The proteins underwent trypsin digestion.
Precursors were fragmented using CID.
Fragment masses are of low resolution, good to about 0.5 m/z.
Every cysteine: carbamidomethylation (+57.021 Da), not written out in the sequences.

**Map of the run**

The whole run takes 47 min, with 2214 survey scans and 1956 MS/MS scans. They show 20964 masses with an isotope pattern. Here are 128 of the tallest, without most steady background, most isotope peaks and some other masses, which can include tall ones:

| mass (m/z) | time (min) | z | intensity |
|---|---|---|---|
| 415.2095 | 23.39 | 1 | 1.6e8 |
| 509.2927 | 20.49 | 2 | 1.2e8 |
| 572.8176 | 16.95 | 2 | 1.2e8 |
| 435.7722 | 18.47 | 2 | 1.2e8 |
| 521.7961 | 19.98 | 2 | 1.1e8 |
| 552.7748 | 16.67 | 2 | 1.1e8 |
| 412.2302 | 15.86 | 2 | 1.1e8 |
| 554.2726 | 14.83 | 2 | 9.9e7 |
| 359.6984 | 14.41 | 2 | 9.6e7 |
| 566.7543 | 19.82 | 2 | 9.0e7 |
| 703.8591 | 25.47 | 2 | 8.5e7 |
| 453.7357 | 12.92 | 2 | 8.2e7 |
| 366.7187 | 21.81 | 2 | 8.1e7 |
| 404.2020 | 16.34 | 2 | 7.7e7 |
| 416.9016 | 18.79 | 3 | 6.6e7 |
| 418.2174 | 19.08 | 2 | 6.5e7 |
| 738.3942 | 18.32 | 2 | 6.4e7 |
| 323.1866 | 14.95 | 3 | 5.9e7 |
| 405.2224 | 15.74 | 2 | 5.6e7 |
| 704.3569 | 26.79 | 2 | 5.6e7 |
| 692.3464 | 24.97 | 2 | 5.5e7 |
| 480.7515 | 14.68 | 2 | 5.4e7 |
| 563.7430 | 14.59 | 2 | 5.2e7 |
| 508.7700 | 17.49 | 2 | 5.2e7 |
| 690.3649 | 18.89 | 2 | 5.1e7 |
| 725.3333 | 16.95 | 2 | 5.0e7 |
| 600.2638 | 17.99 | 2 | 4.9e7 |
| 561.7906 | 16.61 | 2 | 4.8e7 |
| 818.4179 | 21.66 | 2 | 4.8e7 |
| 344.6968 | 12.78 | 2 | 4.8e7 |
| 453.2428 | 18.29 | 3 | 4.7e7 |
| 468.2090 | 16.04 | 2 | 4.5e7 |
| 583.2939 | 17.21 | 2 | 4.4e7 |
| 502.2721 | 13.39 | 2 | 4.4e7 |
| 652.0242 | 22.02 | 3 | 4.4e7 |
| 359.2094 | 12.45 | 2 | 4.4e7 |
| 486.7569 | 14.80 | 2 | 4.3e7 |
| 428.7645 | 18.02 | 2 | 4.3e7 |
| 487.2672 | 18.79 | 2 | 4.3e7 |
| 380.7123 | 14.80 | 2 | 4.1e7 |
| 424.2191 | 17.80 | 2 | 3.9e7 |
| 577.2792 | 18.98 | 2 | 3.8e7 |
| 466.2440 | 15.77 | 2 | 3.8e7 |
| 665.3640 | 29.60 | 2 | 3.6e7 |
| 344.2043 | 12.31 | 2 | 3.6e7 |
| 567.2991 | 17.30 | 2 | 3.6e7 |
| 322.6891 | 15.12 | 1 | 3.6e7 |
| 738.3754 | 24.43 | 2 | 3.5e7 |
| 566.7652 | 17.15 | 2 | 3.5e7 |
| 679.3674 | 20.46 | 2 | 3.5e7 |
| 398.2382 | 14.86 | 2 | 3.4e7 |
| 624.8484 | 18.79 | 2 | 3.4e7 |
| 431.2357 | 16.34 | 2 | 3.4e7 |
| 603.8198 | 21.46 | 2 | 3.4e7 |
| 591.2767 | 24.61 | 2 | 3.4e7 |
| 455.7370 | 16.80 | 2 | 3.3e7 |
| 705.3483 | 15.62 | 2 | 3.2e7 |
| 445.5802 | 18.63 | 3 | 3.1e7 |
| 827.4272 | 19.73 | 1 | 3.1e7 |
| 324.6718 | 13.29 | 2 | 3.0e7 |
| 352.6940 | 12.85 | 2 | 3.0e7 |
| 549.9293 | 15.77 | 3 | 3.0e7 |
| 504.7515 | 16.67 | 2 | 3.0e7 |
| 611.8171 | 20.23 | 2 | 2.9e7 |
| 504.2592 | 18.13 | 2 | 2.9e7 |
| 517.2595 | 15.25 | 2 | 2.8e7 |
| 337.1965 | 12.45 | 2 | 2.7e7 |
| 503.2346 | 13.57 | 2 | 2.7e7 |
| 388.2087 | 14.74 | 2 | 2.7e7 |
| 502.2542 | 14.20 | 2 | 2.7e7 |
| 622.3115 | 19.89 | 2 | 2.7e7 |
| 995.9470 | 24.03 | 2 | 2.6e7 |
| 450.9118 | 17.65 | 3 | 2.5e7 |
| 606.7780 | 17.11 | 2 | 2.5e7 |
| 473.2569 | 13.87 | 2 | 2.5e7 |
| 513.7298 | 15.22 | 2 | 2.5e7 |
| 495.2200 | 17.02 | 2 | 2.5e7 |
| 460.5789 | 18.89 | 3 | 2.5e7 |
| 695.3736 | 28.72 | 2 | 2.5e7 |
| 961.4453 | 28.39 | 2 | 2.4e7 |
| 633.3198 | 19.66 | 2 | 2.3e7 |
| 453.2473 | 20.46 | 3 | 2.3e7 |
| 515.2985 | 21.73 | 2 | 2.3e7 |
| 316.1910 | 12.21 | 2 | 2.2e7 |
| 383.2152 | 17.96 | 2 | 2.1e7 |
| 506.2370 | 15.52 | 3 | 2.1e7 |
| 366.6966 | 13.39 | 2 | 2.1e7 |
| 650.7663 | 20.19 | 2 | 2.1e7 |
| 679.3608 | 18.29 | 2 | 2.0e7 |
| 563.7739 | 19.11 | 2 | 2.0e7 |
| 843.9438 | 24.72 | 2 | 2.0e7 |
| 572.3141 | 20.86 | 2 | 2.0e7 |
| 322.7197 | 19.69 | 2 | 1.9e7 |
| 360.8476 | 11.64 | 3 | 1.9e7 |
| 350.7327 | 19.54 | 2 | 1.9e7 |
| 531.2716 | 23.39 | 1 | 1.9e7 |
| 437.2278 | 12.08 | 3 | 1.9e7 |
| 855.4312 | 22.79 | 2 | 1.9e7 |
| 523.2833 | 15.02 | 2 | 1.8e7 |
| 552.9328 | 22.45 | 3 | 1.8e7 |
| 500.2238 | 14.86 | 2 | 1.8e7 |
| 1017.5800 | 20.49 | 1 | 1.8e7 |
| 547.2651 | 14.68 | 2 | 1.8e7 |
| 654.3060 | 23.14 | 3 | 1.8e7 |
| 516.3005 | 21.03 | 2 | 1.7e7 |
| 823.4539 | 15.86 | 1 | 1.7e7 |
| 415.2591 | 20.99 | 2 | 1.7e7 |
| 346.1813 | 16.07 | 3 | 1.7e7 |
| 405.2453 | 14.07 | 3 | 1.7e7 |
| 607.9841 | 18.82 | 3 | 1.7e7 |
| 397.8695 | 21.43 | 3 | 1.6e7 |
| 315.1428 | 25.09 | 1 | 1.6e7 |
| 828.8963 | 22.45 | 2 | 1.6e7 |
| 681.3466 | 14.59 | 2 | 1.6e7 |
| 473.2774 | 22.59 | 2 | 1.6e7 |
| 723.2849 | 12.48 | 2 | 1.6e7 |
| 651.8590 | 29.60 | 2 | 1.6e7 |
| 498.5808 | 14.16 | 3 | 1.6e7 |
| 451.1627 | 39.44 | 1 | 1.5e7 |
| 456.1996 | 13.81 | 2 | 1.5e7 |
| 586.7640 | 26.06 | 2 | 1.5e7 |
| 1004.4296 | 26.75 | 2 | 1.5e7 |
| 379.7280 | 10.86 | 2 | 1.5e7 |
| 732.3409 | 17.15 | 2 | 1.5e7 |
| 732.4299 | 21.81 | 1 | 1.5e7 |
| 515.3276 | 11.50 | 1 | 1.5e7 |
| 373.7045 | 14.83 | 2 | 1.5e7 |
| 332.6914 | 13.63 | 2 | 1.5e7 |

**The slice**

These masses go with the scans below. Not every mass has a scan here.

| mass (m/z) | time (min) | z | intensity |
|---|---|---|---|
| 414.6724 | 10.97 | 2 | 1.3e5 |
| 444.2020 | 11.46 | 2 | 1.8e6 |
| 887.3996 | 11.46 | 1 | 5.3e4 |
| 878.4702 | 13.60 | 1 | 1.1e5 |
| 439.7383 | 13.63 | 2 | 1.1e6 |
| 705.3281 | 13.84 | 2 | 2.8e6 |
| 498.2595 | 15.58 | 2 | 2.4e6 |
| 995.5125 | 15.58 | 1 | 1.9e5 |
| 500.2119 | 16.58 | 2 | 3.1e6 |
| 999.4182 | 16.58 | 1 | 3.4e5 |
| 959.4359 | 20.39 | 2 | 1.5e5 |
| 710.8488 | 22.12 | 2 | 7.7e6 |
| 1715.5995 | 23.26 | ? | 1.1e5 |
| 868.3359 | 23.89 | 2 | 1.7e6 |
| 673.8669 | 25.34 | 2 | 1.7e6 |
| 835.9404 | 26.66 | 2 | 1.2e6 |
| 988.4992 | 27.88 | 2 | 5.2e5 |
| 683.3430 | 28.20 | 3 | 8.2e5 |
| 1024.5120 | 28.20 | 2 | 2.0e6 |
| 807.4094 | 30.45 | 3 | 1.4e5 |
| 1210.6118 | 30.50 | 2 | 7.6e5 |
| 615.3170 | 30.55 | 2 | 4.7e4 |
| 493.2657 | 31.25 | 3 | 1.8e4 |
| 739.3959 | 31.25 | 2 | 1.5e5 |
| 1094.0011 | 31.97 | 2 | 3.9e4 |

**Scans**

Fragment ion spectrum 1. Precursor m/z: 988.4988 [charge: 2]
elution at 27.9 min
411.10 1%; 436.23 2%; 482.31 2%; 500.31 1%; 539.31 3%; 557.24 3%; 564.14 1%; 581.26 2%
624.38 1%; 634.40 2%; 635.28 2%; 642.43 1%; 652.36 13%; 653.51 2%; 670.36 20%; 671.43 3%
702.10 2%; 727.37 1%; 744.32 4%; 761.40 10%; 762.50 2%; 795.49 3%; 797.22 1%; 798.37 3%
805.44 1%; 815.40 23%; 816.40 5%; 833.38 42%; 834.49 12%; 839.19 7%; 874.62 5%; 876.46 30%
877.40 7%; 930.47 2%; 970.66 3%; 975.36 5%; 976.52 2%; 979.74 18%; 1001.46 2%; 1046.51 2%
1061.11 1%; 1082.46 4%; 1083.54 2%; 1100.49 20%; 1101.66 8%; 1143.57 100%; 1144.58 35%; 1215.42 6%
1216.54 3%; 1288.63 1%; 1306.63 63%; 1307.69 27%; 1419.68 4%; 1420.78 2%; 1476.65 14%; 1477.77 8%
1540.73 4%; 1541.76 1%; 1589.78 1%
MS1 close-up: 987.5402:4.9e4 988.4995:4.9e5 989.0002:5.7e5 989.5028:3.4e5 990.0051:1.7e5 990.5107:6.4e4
Explained peaks: y4 436.23, y7 +PLD 761.40, y8 +D 876.46, y9 +V 975.36, y10 +A 1046.51, y11 +P 1143.57, y12 +Y 1306.63, y13 +I 1419.68, y14 +G 1476.65, y15++ +L 795.49, y16++ +S 839.19, y17++ +A 874.62, b6 557.24, b7 +I 670.36, b8 +Y 833.38, b9 +P 930.47, b10 +A 1001.46, b11 +V 1100.49, b15 1540.73, y7-NH3 744.32, y12-H2O 1288.63, b5-H2O 482.31, b6-H2O 539.31, b7-H2O 652.36, b8-H2O 815.40, b11-H2O 1082.46, prec-H2O++ 979.74, b7-H2O isotope 653.51, b7 isotope 671.43, y7 isotope 762.50, b8 isotope 834.49, y8 isotope 877.40, y9 isotope 976.52, b11-H2O isotope 1083.54, b11 isotope 1101.66, y11 isotope 1144.58, y12 isotope 1307.69, y13 isotope 1420.78, y14 isotope 1477.77, b15 isotope 1541.76
Candidates, best first:
1. DIASLGIYPAVDPLDSSSR: 99%

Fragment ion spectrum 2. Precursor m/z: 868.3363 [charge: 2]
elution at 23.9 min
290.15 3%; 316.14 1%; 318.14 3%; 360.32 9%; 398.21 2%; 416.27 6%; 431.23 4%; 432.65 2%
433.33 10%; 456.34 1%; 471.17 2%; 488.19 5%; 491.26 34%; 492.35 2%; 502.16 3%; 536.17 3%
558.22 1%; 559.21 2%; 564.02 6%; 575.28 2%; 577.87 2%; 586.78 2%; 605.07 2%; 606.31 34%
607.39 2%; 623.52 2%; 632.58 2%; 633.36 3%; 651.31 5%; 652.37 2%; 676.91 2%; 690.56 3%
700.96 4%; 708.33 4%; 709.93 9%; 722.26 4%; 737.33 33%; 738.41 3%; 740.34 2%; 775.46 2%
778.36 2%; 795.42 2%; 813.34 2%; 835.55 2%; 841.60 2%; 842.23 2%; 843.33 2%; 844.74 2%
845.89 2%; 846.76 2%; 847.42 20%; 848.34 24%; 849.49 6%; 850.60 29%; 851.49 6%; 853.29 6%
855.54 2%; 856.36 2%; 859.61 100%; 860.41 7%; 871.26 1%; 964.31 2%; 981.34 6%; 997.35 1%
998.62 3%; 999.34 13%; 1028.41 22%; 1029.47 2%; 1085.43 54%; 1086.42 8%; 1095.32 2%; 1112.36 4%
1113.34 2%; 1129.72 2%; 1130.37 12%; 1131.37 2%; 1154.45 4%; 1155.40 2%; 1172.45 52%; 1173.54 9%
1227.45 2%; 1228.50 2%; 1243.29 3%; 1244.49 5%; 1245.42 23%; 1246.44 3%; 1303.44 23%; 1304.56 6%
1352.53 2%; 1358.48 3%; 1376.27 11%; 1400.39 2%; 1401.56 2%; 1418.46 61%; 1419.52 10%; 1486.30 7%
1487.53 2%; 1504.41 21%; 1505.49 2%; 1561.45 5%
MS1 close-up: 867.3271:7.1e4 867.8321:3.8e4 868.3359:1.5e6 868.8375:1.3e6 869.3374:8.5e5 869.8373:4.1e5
Explained peaks: y3 +QGR 360.32, y4 +M 491.26, y5 +D 606.31, y6 +M 737.33, y8 +YQ 1028.41, y9 +G 1085.43, y10 +S 1172.45, y11 +M 1303.44, y12 +D 1418.46, y12++ 709.93, y13++ +M 775.46, b2 +WM 318.14, b5 +DMS 651.31, b6 +G 708.33, b7 +Y 871.26, b8 +Q 999.34, b9 +M 1130.37, b10 +D 1245.42, b11 +M 1376.27, b12 +Q 1504.41, b13 +G 1561.45, y7-H2O 847.42, y7-NH3 848.34, y10-H2O 1154.45, b7-H2O 853.29, b8-H2O 981.34, b9-H2O 1112.36, b10-H2O 1227.45, b11-H2O 1358.48, a2 290.15, a4 536.17, a7 843.33, y7++ or b3 433.33, prec-H2O++ 859.61, y4 isotope 492.35, y5 isotope 607.39, b5 isotope 652.37, y6 isotope 738.41, y7-NH3 isotope 849.49, y8 isotope 1029.47, y9 isotope 1086.42, b9 isotope 1131.37, y10 isotope 1173.54, b10-H2O isotope 1228.50, b10 isotope 1246.44, y11 isotope 1304.56, y12 isotope 1419.52, b12 isotope 1505.49
Candidates, best first:
1. WMDMSGYQMDMQGR: 99%

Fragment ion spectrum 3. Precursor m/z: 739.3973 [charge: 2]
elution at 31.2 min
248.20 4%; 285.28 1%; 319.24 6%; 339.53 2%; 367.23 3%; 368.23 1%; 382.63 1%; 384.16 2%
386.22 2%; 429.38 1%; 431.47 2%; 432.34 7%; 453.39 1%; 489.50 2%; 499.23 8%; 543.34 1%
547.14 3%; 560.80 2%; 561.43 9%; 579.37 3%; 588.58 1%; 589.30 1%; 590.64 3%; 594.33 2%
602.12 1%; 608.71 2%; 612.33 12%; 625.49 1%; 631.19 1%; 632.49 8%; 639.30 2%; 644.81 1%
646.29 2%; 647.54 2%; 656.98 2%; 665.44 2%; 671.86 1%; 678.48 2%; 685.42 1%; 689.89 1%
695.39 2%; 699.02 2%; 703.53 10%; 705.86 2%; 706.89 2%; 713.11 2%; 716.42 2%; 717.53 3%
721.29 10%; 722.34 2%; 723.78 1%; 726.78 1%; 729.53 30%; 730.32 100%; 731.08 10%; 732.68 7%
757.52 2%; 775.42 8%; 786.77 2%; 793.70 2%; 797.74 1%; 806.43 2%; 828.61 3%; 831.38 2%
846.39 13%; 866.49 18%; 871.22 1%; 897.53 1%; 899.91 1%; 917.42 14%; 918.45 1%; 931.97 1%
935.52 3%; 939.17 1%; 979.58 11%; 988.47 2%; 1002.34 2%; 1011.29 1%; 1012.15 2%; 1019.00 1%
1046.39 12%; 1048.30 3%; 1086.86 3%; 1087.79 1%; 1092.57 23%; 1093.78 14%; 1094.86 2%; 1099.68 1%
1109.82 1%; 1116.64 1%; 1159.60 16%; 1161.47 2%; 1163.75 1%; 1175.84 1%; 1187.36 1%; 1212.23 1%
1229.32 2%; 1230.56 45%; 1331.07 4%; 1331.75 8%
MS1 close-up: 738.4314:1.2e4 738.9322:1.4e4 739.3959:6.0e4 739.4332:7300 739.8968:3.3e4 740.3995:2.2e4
Explained peaks: y2 +TK 248.20, y3 +A 319.24, y4 +L 432.34, y5 +E 561.43, y6 +A 632.49, y7 +A 703.53, y8 +Y 866.49, y9 +L 979.58, y10 +I 1092.57, y13++ +AGA 646.29, b5 386.22, b6 +I 499.23, b7 +L 612.33, b8 +Y 775.42, b9 +A 846.39, b10 +A 917.42, b11 +E 1046.39, b12 +L 1159.60, b13 +A 1230.56, b14 +T 1331.75, prec-H2O++ 730.32, b10 isotope 918.45
Candidates, best first:
1. DAAGAILYAAELATK: 99%

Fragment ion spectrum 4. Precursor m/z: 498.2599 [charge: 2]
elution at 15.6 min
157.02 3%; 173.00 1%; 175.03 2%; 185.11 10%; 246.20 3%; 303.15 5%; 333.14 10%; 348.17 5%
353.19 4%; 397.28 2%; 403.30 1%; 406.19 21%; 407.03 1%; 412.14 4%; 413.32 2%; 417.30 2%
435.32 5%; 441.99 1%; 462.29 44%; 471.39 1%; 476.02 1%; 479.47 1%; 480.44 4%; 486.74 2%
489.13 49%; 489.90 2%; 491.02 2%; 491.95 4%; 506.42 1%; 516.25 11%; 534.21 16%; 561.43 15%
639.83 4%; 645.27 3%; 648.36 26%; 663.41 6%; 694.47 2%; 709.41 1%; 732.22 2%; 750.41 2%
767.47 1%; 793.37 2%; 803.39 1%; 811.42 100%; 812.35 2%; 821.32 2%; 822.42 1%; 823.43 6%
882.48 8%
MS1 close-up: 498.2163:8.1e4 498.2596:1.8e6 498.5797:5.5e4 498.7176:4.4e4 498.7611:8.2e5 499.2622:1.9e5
Explained peaks: y2 +AR 246.20, y3 +S 333.14, y4 +E 462.29, y5 +V 561.43, y6 +S 648.36, y7 +Y 811.42, y7++ 406.19, y8 +A 882.48, b2 +IA 185.11, b3 +Y 348.17, b4 +S 435.32, b5 +V 534.21, b6 +E 663.41, b7 +S 750.41, b4-H2O 417.30, b5-H2O 516.25, b6-H2O 645.27, prec-H2O++ 489.13, y7 isotope 812.35
Candidates, best first:
1. IAYSVESAR: 99%

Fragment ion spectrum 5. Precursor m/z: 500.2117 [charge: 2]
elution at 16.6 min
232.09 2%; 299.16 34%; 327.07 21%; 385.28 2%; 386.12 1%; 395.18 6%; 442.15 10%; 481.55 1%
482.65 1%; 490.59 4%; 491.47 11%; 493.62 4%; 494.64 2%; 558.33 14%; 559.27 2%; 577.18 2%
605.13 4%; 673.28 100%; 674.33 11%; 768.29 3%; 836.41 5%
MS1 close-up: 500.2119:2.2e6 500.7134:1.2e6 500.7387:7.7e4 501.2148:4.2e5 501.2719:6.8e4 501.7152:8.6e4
Explained peaks: y2 +GR 232.09, y3 +Y 395.18, y4 +Y 558.33, y5 +D 673.28, y6 +Y 836.41, b2 +YY 327.07, b3 +D 442.15, b4 +Y 605.13, b5 +Y 768.29, a2 299.16, a4 577.18, prec-H2O++ 491.47, y4 isotope 559.27, y5 isotope 674.33
Candidates, best first:
1. YYDYYGR: 99%

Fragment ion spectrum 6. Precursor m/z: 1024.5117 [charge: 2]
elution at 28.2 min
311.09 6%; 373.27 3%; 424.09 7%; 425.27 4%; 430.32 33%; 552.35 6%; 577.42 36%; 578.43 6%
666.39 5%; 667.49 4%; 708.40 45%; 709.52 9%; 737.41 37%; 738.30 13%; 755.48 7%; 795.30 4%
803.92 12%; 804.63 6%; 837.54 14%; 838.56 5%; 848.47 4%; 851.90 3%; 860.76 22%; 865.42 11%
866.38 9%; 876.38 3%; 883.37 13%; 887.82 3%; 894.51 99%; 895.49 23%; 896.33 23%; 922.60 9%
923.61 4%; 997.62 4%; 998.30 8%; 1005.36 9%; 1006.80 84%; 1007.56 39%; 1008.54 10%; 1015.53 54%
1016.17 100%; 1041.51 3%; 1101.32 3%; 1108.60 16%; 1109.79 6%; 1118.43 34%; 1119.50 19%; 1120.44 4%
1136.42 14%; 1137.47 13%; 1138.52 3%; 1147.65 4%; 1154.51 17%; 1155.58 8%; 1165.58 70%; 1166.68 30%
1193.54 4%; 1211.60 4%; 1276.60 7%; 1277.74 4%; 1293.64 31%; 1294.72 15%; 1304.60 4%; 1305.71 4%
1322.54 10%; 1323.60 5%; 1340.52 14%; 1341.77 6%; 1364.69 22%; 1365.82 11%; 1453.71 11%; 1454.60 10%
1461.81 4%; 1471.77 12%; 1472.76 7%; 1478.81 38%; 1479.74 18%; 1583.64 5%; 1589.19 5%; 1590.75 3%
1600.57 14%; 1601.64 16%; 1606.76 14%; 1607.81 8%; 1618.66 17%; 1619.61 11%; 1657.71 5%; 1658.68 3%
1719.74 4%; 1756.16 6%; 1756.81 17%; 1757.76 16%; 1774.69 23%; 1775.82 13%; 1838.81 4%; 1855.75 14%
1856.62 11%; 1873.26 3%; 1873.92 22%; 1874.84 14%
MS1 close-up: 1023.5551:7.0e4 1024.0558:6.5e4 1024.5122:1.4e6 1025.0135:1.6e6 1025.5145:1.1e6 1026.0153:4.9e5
Explained peaks: y3 +VVR 373.27, y4 +G 430.32, y5 +F 577.42, y6 +M 708.40, y7 +E 837.54, y8 +G 894.51, y9 +L 1007.56, y10 +T 1108.60, y11 +G 1165.58, y12 +Q 1293.64, y13 +A 1364.69, y14 +N 1478.81, y15 +Q 1606.76, y15++ 803.92, y16++ +L 860.76, y17++ +A 896.33, b7 755.48, b8 +Q 883.37, b10 +GT 1041.51, b11 +L 1154.51, b12 +G 1211.60, b13 +E 1340.52, b14 +M 1471.77, b15 +F 1618.66, b18 +GVV 1873.92, y8-H2O 876.38, y11-H2O 1147.65, y12-NH3 1276.60, y14-NH3 1461.81, b3-H2O 311.09, b4-H2O 424.09, b5-H2O 552.35, b6-H2O 666.39, b7-H2O 737.41, b8-H2O 865.42, b12-H2O 1193.54, b14-H2O 1453.71, b15-NH3 1601.64, b16-H2O 1657.71, b17-H2O 1756.81, a15 1590.75, prec-H2O++ 1015.53, y5 isotope 578.43, y6 isotope 709.52, y7 isotope 838.56, y8 isotope 895.49, y9 isotope 1008.54, y10 isotope 1109.79, b11 isotope 1155.58, y11 isotope 1166.68, y12-NH3 isotope 1277.74, y12 isotope 1294.72, y13 isotope 1365.82, b14-H2O isotope 1454.60, b14 isotope 1472.76, y14 isotope 1479.74, y15 isotope 1607.81, b15 isotope 1619.61, b17-H2O isotope 1757.76, b18 isotope 1874.84
Candidates, best first:
1. EQALQNAQGTLGEMFGVVR: 99%

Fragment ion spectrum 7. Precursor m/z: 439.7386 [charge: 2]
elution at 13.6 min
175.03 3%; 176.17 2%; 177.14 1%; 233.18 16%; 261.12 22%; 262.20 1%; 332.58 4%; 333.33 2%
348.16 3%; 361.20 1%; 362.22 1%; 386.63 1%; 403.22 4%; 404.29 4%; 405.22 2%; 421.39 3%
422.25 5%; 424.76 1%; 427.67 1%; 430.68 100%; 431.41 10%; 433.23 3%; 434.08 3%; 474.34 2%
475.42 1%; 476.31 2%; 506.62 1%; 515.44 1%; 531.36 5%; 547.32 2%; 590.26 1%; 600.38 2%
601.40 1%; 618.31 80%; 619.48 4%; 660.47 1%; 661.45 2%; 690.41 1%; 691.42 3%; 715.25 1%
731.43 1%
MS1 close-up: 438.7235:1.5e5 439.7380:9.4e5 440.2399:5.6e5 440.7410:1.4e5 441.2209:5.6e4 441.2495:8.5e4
Explained peaks: y4 403.22, y5 +A 474.34, y6 +G 531.36, y7 +S 618.31, b3 +FLS 348.16, a2 233.18, y2 or b2 261.12, prec-H2O++ 430.68, y7 isotope 619.48
Candidates, best first:
1. FLSGAAANK: 99%

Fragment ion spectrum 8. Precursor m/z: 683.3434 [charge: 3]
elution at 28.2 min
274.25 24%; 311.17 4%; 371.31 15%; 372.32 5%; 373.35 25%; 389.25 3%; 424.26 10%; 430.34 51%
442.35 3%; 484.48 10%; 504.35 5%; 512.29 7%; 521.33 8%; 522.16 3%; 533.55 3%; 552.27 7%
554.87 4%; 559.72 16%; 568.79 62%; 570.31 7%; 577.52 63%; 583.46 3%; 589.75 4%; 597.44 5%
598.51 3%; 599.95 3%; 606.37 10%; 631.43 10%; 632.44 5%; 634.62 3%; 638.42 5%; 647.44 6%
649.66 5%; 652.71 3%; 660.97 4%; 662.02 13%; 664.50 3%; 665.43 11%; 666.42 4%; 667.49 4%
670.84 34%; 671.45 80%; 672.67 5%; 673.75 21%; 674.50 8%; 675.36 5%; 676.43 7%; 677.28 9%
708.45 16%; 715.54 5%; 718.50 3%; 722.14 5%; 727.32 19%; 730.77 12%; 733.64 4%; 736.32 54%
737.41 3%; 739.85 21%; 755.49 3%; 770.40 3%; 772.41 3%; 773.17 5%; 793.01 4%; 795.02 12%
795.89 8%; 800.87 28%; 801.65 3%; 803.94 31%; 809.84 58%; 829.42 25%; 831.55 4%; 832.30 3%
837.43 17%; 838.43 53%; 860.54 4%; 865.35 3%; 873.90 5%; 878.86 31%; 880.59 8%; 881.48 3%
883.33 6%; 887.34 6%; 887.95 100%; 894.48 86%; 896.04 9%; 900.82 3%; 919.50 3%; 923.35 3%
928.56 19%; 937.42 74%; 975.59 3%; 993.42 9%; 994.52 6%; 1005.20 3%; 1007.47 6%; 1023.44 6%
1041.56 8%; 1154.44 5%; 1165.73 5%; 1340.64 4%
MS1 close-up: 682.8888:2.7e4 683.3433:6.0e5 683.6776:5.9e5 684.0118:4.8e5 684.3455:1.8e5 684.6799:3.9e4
The same neutral mass as scan 6, in a different charge state and at about the same time. The peaks in common include scan 6's y5, y6, y7, y8, y11, y15++, y16++ and y17++.
Explained peaks: y2 +VR 274.25, y3 +V 373.35, y4 +G 430.34, y5 +F 577.52, y6 +M 708.45, y7 +E 837.43, y8 +G 894.48, y9++ +L 504.35, y10++ +T 554.87, y11 +G 1165.73, y11++ 583.46, y12++ +Q 647.44, y14++ +NA 739.85, y15++ +Q 803.94, y16++ +L 860.54, y17++ +A 896.04, b4 442.35, b5 +Q 570.31, b7 +NA 755.49, b10 +QGT 1041.56, b10++ 521.33, b12++ +LG 606.37, b13 +E 1340.64, b13++ 670.84, b14++ +M 736.32, b15++ +F 809.84, b16++ +G 838.43, b17++ +V 887.95, b18++ +V 937.42, y15-H2O++ 795.02, b3-H2O 311.17, b4-H2O 424.26, b11-H2O++ 568.79, b13-H2O++ 662.02, b15-H2O++ 800.87, b16-H2O++ 829.42, b18-H2O++ 928.56
Candidates, best first:
1. EQALQNAQGTLGEMFGVVR: 99%

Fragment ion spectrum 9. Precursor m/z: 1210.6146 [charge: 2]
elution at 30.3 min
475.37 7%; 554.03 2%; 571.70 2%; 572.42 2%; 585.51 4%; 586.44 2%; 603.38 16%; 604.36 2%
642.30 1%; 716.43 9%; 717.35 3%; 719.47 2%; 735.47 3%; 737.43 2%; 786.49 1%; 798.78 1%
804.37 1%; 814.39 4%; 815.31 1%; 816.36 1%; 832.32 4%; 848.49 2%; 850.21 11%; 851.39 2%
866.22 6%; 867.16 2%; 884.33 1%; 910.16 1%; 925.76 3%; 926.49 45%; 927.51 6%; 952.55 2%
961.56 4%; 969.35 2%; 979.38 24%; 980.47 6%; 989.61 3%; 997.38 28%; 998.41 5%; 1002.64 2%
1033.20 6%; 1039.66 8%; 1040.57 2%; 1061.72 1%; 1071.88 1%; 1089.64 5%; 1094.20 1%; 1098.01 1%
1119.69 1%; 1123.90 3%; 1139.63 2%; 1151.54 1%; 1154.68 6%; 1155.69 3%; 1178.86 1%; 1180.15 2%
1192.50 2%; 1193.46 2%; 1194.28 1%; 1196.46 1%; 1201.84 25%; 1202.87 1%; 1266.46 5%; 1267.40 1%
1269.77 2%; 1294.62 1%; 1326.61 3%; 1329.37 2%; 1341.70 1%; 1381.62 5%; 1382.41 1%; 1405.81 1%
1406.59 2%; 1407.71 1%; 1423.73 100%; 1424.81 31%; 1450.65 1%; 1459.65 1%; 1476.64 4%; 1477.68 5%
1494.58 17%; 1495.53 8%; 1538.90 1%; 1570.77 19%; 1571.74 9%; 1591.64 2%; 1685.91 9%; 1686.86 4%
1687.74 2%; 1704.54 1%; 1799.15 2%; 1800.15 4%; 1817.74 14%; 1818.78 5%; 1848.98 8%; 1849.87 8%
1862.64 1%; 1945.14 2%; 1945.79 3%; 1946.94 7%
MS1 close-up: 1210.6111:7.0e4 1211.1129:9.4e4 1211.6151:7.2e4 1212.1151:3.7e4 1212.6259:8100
Explained peaks: y5 475.37, y6 +Q 603.38, y7 +I 716.43, y9 +PL 926.49, y10 +L 1039.66, y11 +D 1154.68, y13 +GD 1326.61, y14 +P 1423.73, y15 +F 1570.77, y16 +D 1685.91, y17 +Y 1848.98, y18++ +E 989.61, y19++ +S 1033.20, y20++ +L 1089.64, b6 735.47, b7 +D 850.21, b8 +F 997.38, b11 +PGD 1266.46, b12 +D 1381.62, b13 +L 1494.58, b14 +P 1591.64, b16 +LI 1817.74, b17 +Q 1945.79, y6-H2O 585.51, b7-H2O 832.32, b8-H2O 979.38, b13-H2O 1476.64, prec-H2O++ 1201.84, y6-H2O isotope 586.44, y6 isotope 604.36, b7 isotope 851.39, y9 isotope 927.51, b8-H2O isotope 980.47, b8 isotope 998.41, y10 isotope 1040.57, y11 isotope 1155.69, b11 isotope 1267.40, y14 isotope 1424.81, b13 isotope 1495.53, y15 isotope 1571.74, b16 isotope 1818.78, y17 isotope 1849.87
Candidates, best first:
1. ELLSEYDFPGDDLPLIQGSALK: 99%

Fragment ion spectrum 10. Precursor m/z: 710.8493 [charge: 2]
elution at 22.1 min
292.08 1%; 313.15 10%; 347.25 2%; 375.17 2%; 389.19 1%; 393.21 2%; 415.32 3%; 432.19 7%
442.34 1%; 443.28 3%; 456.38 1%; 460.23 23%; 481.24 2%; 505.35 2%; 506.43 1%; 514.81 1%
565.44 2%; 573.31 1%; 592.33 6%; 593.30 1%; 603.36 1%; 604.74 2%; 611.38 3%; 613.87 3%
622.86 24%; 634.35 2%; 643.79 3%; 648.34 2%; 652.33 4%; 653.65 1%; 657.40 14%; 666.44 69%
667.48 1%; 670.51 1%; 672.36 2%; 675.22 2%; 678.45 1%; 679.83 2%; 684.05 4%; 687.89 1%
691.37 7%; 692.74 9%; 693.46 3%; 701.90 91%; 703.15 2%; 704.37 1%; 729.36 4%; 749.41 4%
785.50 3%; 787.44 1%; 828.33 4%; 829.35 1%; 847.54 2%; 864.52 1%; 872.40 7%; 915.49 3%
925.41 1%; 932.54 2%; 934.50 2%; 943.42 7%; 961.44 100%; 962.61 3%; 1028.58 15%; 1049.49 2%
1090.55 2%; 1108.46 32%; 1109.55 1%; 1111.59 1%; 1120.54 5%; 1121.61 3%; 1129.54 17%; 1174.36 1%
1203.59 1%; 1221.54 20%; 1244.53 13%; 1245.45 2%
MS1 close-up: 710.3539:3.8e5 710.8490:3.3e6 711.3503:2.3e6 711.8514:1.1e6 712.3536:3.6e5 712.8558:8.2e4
Explained peaks: y7 749.41, y9 +PD 961.44, y9++ 481.24, y10 +F 1108.46, y11 +L 1221.54, y11++ 611.38, b3 +AQL 313.15, b4 +F 460.23, b8 915.49, b9 +L 1028.58, b10 +T 1129.54, b11 +D 1244.53, b11++ 622.86, y9-H2O 943.42, y10-H2O 1090.55, b4-NH3 443.28, b12-H2O++ 657.40, a4 432.19, b12++ or y12-H2O++ 666.44, prec-H2O++ 701.90, y9 isotope 962.61, y10 isotope 1109.55, b11 isotope 1245.45
Candidates, best first:
1. AQLFPDDKLTDSA: 99%

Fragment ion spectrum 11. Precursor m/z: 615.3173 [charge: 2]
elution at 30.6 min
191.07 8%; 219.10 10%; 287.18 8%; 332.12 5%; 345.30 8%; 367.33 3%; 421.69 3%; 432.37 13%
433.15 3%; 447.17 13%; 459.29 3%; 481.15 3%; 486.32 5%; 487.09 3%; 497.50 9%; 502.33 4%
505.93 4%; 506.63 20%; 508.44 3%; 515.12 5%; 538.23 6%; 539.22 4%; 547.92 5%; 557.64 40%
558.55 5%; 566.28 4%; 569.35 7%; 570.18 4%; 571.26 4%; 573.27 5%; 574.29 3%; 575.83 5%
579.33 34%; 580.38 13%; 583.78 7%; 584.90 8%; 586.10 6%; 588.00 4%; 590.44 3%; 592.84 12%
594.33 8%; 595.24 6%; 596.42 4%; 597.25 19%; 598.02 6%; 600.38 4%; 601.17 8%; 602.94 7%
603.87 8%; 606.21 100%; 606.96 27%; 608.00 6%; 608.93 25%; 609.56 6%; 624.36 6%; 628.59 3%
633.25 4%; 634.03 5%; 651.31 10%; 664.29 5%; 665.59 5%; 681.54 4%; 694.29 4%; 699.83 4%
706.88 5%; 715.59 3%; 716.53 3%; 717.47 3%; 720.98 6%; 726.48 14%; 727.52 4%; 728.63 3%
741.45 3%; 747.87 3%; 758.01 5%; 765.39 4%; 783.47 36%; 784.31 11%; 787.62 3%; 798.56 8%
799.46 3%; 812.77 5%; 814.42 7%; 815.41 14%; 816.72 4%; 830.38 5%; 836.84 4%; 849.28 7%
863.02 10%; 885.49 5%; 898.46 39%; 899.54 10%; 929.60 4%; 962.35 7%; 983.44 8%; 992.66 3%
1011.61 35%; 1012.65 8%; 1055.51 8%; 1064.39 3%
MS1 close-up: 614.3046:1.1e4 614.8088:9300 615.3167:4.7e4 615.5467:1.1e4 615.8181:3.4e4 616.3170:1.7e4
Explained peaks: y4 432.37, y5 +F 579.33, y6 +F 726.48, y7 +G 783.47, y8 +D 898.46, y9 +L 1011.61, y9++ 506.63, b2 +FA 219.10, b3 +L 332.12, b4 +D 447.17, b6 +GF 651.31, b10 1055.51, y7-H2O 765.39, y9-H2O++ 497.50, b5-H2O 486.32, b6-H2O 633.25, a2 191.07, prec-H2O++ 606.21, y5 isotope 580.38, y6 isotope 727.52, y7 isotope 784.31, y8 isotope 899.54, y9 isotope 1012.65
Candidates, best first:
1. FALDGFFGSLR: 98%

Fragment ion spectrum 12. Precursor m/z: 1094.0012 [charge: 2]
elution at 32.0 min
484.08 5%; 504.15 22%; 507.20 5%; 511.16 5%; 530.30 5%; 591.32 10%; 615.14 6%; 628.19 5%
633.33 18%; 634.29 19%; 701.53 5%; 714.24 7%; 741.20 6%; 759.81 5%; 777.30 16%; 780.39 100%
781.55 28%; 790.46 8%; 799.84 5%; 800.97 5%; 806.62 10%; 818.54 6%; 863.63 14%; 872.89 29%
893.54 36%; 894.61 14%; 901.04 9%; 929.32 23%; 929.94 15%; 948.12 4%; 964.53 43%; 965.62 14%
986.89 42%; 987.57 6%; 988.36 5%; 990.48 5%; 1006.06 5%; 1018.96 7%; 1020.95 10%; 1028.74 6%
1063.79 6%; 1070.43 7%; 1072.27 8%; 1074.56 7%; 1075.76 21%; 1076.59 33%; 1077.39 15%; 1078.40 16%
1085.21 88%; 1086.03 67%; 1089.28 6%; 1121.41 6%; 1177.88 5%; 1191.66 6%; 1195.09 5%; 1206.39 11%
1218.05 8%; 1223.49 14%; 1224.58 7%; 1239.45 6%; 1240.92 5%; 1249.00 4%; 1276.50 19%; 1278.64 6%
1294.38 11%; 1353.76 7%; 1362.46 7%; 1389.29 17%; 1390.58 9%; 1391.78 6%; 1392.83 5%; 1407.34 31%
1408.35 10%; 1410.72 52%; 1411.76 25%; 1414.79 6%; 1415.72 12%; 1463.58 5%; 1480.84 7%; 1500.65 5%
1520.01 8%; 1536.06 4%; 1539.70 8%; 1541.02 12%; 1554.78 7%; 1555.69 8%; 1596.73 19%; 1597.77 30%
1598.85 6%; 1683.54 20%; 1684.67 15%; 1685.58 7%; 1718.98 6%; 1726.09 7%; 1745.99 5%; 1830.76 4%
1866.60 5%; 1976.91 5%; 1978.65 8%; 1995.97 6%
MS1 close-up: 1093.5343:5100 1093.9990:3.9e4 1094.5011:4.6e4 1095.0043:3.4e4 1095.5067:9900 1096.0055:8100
Explained peaks: y4 504.15, y5 +E 633.33, y6 +F 780.39, y7 +L 893.54, y8 +A 964.53, y11 +NFQ 1353.76, y12 +G 1410.72, y13 +E 1539.70, y14 +G 1596.73, y15++ +F 872.89, y16++ +G 901.04, y17++ +G 929.94, y18++ +D 986.89, b6 591.32, b8 +GE 777.30, b12 1223.49, b15 +ALF 1554.78, y9-H2O 1074.56, y15-H2O++ 863.63, b11-NH3 1078.40, b12-NH3 1206.39, b13-H2O 1276.50, b14-NH3 1390.58, b19-NH3 1995.97, prec-H2O++ 1085.21, y6 isotope 781.55, y7 isotope 894.61, y8 isotope 965.62, b12 isotope 1224.58, y12 isotope 1411.76, b15 isotope 1555.69
Candidates, best first:
1. VDDGGFGEGNFQALFESIER: 99%

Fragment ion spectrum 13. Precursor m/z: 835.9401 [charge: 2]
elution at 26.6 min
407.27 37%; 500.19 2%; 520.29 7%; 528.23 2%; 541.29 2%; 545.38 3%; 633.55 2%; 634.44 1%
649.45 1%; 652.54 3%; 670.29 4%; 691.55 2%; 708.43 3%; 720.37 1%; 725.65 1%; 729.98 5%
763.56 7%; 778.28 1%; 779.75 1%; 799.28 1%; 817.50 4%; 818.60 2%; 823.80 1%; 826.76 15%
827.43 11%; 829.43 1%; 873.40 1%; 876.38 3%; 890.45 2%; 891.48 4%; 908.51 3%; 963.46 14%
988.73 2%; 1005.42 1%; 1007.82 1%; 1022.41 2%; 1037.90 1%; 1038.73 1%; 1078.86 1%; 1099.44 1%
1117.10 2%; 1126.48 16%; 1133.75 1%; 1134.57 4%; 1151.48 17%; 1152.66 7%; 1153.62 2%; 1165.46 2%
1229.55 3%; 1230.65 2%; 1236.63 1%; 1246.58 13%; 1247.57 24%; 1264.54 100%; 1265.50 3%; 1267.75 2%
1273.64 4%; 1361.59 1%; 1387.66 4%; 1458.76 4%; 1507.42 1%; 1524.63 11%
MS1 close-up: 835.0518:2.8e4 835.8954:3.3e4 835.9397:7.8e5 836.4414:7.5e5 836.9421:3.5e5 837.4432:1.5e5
Explained peaks: y3 +PYK 407.27, y4 +I 520.29, y6 +NE 763.56, y7 +L 876.38, y8 +S 963.46, y9 +Y 1126.48, y10 +F 1273.64, y11 +N 1387.66, y12 +A 1458.76, y12++ 729.98, b5 545.38, b6 +Y 708.43, b8 +SL 908.51, b10 +NE 1151.48, b11 +I 1264.54, b13 +PY 1524.63, b6-NH3 691.55, b8-NH3 891.48, b10-NH3 1134.57, b11-H2O 1246.58, b11-NH3 1247.57, prec-H2O++ 826.76, b10 isotope 1152.66, b11 isotope 1265.50
Candidates, best first:
1. VLANFYSLNEIPYK: 99%

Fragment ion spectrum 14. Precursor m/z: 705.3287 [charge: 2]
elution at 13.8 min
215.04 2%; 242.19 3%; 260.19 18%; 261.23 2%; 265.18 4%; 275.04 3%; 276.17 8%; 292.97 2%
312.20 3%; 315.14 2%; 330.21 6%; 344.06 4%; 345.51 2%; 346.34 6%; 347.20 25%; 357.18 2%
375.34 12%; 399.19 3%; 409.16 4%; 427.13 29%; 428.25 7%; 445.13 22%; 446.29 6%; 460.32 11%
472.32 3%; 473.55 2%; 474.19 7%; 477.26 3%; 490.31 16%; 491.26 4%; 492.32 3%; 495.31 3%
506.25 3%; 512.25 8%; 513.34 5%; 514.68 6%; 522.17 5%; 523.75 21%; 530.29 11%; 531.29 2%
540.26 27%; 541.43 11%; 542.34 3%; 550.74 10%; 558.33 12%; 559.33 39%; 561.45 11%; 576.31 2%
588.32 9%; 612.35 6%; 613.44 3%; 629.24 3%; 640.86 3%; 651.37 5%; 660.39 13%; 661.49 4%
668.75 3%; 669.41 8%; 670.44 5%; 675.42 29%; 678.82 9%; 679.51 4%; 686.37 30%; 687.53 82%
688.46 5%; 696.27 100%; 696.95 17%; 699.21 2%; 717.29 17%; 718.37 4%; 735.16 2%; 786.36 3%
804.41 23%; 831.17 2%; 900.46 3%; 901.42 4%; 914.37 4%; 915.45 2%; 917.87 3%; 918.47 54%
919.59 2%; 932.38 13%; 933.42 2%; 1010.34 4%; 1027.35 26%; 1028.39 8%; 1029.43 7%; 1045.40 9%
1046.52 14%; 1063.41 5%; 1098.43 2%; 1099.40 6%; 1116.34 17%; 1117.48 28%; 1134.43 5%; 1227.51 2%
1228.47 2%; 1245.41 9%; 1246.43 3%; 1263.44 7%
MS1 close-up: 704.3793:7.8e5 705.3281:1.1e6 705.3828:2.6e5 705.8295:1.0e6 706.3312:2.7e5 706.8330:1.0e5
Explained peaks: y2 +EK 276.17, y3 +A 347.20, y4 +L 460.32, y5 +T 561.45, y6 +N 675.42, y7 +E 804.41, y8 +N 918.47, y9 +Q 1046.52, y9++ 523.75, y10++ +A 559.33, y11++ +Y 640.86, b9 1063.41, b10 +A 1134.43, y3-NH3 330.21, y7-H2O 786.36, y8-H2O 900.46, y8-NH3 901.42, b2-H2O 275.04, b4-H2O 474.19, b5-H2O 588.32, b6-H2O 717.29, b8-H2O 932.38, b9-H2O 1045.40, a2 265.18, y10 or b10-NH3 1117.48, prec-H2O++ 696.27, y8 isotope 919.59
Candidates, best first:
1. EYAQNENTLAEK: 99%

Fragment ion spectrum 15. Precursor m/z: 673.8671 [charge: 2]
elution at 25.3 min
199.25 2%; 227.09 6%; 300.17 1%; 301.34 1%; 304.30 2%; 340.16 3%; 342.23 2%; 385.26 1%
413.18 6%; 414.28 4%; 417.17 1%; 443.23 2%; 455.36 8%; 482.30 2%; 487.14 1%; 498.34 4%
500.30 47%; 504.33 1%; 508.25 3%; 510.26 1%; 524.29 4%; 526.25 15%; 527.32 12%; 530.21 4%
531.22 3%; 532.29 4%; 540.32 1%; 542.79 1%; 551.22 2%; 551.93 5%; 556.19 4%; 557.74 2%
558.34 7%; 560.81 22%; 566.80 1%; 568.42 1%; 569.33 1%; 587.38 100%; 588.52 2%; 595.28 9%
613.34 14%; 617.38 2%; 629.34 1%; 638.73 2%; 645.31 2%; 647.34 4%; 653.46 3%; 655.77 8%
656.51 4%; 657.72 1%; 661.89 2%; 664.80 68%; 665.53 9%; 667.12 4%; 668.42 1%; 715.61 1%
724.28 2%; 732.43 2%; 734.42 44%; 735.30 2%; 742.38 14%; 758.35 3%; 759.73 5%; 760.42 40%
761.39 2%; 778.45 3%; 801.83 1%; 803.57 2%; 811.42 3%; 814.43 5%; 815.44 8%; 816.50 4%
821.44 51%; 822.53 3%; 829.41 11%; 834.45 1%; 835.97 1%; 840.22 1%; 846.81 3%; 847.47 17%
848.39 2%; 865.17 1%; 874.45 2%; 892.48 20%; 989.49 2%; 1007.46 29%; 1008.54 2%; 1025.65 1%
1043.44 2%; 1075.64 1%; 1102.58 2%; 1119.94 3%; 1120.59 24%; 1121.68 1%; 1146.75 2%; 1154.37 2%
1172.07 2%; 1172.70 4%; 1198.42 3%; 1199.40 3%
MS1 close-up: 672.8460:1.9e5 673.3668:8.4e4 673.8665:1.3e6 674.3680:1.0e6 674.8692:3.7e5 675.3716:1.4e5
Explained peaks: y4 500.30, y5 +S 587.38, y6 +F 734.42, y7 +S 821.44, y8 +A 892.48, y9 +D 1007.46, y10 +L 1120.59, y10++ 560.81, y11++ +L 617.38, b2 +LL 227.09, b3 +L 340.16, b4 +D 455.36, b5 +A 526.25, b6 +S 613.34, b7 +F 760.42, b8 +S 847.47, b11 +PVE 1172.70, y8-H2O 874.45, b5-H2O 508.25, b6-H2O 595.28, b7-H2O 742.38, b8-H2O 829.41, a5 498.34, prec-H2O++ 664.80, y5 isotope 588.52, y6 isotope 735.30, b7 isotope 761.39, y7 isotope 822.53, b8 isotope 848.39, y9 isotope 1008.54, y10 isotope 1121.68
Candidates, best first:
1. LLLDASFSPVER: 99%

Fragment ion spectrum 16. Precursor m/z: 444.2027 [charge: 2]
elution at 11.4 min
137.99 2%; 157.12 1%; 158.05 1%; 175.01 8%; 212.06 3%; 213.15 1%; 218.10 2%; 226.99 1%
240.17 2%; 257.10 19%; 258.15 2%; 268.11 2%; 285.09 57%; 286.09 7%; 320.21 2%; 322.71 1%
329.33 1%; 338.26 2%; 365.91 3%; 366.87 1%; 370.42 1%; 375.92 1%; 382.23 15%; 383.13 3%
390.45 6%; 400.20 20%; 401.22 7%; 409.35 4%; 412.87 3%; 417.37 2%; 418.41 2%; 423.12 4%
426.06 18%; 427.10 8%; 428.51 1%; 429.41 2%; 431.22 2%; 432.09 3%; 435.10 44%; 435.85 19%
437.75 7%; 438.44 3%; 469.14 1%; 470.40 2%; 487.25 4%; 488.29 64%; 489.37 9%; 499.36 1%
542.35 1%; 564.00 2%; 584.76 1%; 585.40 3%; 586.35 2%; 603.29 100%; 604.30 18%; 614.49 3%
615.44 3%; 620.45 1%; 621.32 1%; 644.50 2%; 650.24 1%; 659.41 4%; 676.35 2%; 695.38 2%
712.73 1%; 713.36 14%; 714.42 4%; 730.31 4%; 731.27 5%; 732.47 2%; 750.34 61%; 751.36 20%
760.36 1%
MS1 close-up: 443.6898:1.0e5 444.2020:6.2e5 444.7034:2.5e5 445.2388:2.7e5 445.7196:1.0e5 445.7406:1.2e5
Explained peaks: y1 +R 175.01, y3 +PE 401.22, y4 +S 488.29, y5 +D 603.29, y6 +F 750.34, b2 +HF 285.09, b3 +D 400.20, b4 +S 487.25, b6 +PE 713.36, b3-H2O 382.23, b6-H2O 695.38, a2 257.10, prec-H2O++ 435.10, y4 isotope 489.37, y5 isotope 604.30, b6 isotope 714.42, y6 isotope 751.36
Candidates, best first:
1. HFDSPER: 99%

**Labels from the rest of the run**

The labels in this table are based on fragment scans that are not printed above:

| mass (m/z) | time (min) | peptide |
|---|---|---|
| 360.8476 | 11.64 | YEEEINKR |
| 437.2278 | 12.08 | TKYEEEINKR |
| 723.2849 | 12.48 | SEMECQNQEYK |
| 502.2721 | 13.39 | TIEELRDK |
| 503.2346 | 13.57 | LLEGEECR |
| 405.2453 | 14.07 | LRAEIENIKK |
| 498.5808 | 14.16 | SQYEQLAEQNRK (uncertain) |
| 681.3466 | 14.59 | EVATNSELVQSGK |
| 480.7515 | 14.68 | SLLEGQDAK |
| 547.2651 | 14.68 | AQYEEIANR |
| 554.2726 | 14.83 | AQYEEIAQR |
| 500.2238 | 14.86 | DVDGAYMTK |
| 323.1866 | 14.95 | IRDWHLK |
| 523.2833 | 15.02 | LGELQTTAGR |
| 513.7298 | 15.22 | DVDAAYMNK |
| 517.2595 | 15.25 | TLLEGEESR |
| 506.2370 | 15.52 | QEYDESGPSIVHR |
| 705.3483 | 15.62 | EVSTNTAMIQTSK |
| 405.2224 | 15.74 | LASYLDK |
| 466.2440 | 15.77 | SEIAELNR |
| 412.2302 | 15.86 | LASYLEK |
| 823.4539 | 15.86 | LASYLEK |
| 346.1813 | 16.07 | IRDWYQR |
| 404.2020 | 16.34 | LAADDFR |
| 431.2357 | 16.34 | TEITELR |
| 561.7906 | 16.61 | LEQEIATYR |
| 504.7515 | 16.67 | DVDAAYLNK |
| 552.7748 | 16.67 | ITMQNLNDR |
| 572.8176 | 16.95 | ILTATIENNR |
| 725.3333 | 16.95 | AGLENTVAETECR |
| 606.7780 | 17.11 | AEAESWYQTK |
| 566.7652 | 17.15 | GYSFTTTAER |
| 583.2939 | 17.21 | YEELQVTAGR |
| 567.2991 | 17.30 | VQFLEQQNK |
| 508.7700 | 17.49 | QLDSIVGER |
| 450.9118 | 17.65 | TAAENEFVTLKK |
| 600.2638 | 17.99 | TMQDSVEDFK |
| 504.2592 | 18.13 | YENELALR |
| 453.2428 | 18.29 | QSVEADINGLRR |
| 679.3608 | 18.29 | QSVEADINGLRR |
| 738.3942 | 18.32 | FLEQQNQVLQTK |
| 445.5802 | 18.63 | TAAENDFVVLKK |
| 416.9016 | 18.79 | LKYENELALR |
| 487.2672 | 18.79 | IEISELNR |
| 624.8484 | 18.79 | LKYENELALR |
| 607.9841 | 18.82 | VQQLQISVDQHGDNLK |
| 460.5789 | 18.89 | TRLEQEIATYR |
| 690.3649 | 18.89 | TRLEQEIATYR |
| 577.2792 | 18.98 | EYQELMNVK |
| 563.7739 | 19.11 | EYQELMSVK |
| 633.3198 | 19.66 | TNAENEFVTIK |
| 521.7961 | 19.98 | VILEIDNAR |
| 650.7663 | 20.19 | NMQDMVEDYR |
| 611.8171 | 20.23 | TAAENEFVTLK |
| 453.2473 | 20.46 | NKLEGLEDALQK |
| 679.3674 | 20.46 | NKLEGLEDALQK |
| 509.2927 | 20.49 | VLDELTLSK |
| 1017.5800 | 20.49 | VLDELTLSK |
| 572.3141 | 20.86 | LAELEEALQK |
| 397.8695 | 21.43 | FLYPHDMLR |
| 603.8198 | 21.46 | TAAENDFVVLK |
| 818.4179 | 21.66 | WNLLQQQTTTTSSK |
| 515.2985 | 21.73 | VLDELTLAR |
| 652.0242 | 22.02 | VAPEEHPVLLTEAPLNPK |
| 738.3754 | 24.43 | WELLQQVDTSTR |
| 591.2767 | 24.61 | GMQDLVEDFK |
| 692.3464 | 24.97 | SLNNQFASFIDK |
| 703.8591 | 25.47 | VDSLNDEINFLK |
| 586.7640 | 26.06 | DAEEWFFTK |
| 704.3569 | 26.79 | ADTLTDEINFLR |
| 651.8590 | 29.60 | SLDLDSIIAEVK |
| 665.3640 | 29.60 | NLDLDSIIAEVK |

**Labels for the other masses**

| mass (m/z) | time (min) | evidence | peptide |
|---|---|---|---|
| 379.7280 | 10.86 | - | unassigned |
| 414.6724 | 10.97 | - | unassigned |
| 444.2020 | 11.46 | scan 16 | HFDSPER |
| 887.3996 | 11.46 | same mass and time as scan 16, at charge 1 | HFDSPER |
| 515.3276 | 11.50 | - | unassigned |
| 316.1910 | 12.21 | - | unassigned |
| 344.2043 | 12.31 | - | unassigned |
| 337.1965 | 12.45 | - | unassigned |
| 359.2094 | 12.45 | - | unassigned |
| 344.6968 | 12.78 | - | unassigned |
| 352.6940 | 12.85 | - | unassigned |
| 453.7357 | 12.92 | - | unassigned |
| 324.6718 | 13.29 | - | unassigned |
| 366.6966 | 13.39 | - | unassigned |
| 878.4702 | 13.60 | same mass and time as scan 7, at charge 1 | FLSGAAANK |
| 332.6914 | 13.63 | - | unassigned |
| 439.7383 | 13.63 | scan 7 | FLSGAAANK |
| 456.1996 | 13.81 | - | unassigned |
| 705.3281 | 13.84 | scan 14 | EYAQNENTLAEK |
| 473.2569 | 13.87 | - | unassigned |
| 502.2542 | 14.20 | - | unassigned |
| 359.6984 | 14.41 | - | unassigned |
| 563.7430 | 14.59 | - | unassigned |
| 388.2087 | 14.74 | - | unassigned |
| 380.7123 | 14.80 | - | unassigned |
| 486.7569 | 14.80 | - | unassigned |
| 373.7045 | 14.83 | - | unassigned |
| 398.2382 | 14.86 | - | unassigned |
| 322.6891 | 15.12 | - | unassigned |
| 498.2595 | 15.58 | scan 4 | IAYSVESAR |
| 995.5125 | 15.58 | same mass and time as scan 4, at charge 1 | IAYSVESAR |
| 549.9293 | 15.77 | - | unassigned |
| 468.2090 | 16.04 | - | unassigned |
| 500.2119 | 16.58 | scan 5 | YYDYYGR |
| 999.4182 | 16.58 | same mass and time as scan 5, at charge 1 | YYDYYGR |
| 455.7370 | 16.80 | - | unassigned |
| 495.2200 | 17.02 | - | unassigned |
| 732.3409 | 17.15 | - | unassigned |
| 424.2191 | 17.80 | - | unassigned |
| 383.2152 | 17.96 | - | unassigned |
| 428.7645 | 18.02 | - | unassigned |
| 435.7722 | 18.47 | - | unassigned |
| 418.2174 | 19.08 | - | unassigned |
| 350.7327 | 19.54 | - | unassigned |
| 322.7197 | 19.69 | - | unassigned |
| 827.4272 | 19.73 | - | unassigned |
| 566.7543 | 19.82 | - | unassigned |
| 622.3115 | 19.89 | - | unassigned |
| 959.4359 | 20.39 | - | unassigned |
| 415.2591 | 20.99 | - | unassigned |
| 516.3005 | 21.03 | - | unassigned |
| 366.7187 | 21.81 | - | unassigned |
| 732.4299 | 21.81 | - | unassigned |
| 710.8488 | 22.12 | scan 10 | AQLFPDDKLTDSA |
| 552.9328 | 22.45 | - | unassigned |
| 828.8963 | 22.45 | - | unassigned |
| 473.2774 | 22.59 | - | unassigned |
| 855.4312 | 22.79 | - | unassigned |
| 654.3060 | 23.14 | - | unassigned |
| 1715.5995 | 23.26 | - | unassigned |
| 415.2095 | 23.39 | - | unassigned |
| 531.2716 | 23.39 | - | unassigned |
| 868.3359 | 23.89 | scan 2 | WMDMSGYQMDMQGR |
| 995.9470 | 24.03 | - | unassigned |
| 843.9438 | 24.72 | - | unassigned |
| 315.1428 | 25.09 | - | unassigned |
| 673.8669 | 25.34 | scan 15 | LLLDASFSPVER |
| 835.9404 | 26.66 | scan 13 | VLANFYSLNEIPYK |
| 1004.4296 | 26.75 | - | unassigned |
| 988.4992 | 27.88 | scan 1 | DIASLGIYPAVDPLDSSSR |
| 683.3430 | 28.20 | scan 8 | EQALQNAQGTLGEMFGVVR |
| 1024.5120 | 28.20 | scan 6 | EQALQNAQGTLGEMFGVVR |
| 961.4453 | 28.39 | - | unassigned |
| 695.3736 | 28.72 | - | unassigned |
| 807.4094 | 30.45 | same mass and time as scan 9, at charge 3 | ELLSEYDFPGDDLPLIQGSALK |
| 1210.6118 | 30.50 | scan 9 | ELLSEYDFPGDDLPLIQGSALK |
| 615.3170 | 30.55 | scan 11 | FALDGFFGSLR |
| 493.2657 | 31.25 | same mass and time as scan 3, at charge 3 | DAAGAILYAAELATK |
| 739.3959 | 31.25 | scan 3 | DAAGAILYAAELATK |
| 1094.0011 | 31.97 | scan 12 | VDDGGFGEGNFQALFESIER |
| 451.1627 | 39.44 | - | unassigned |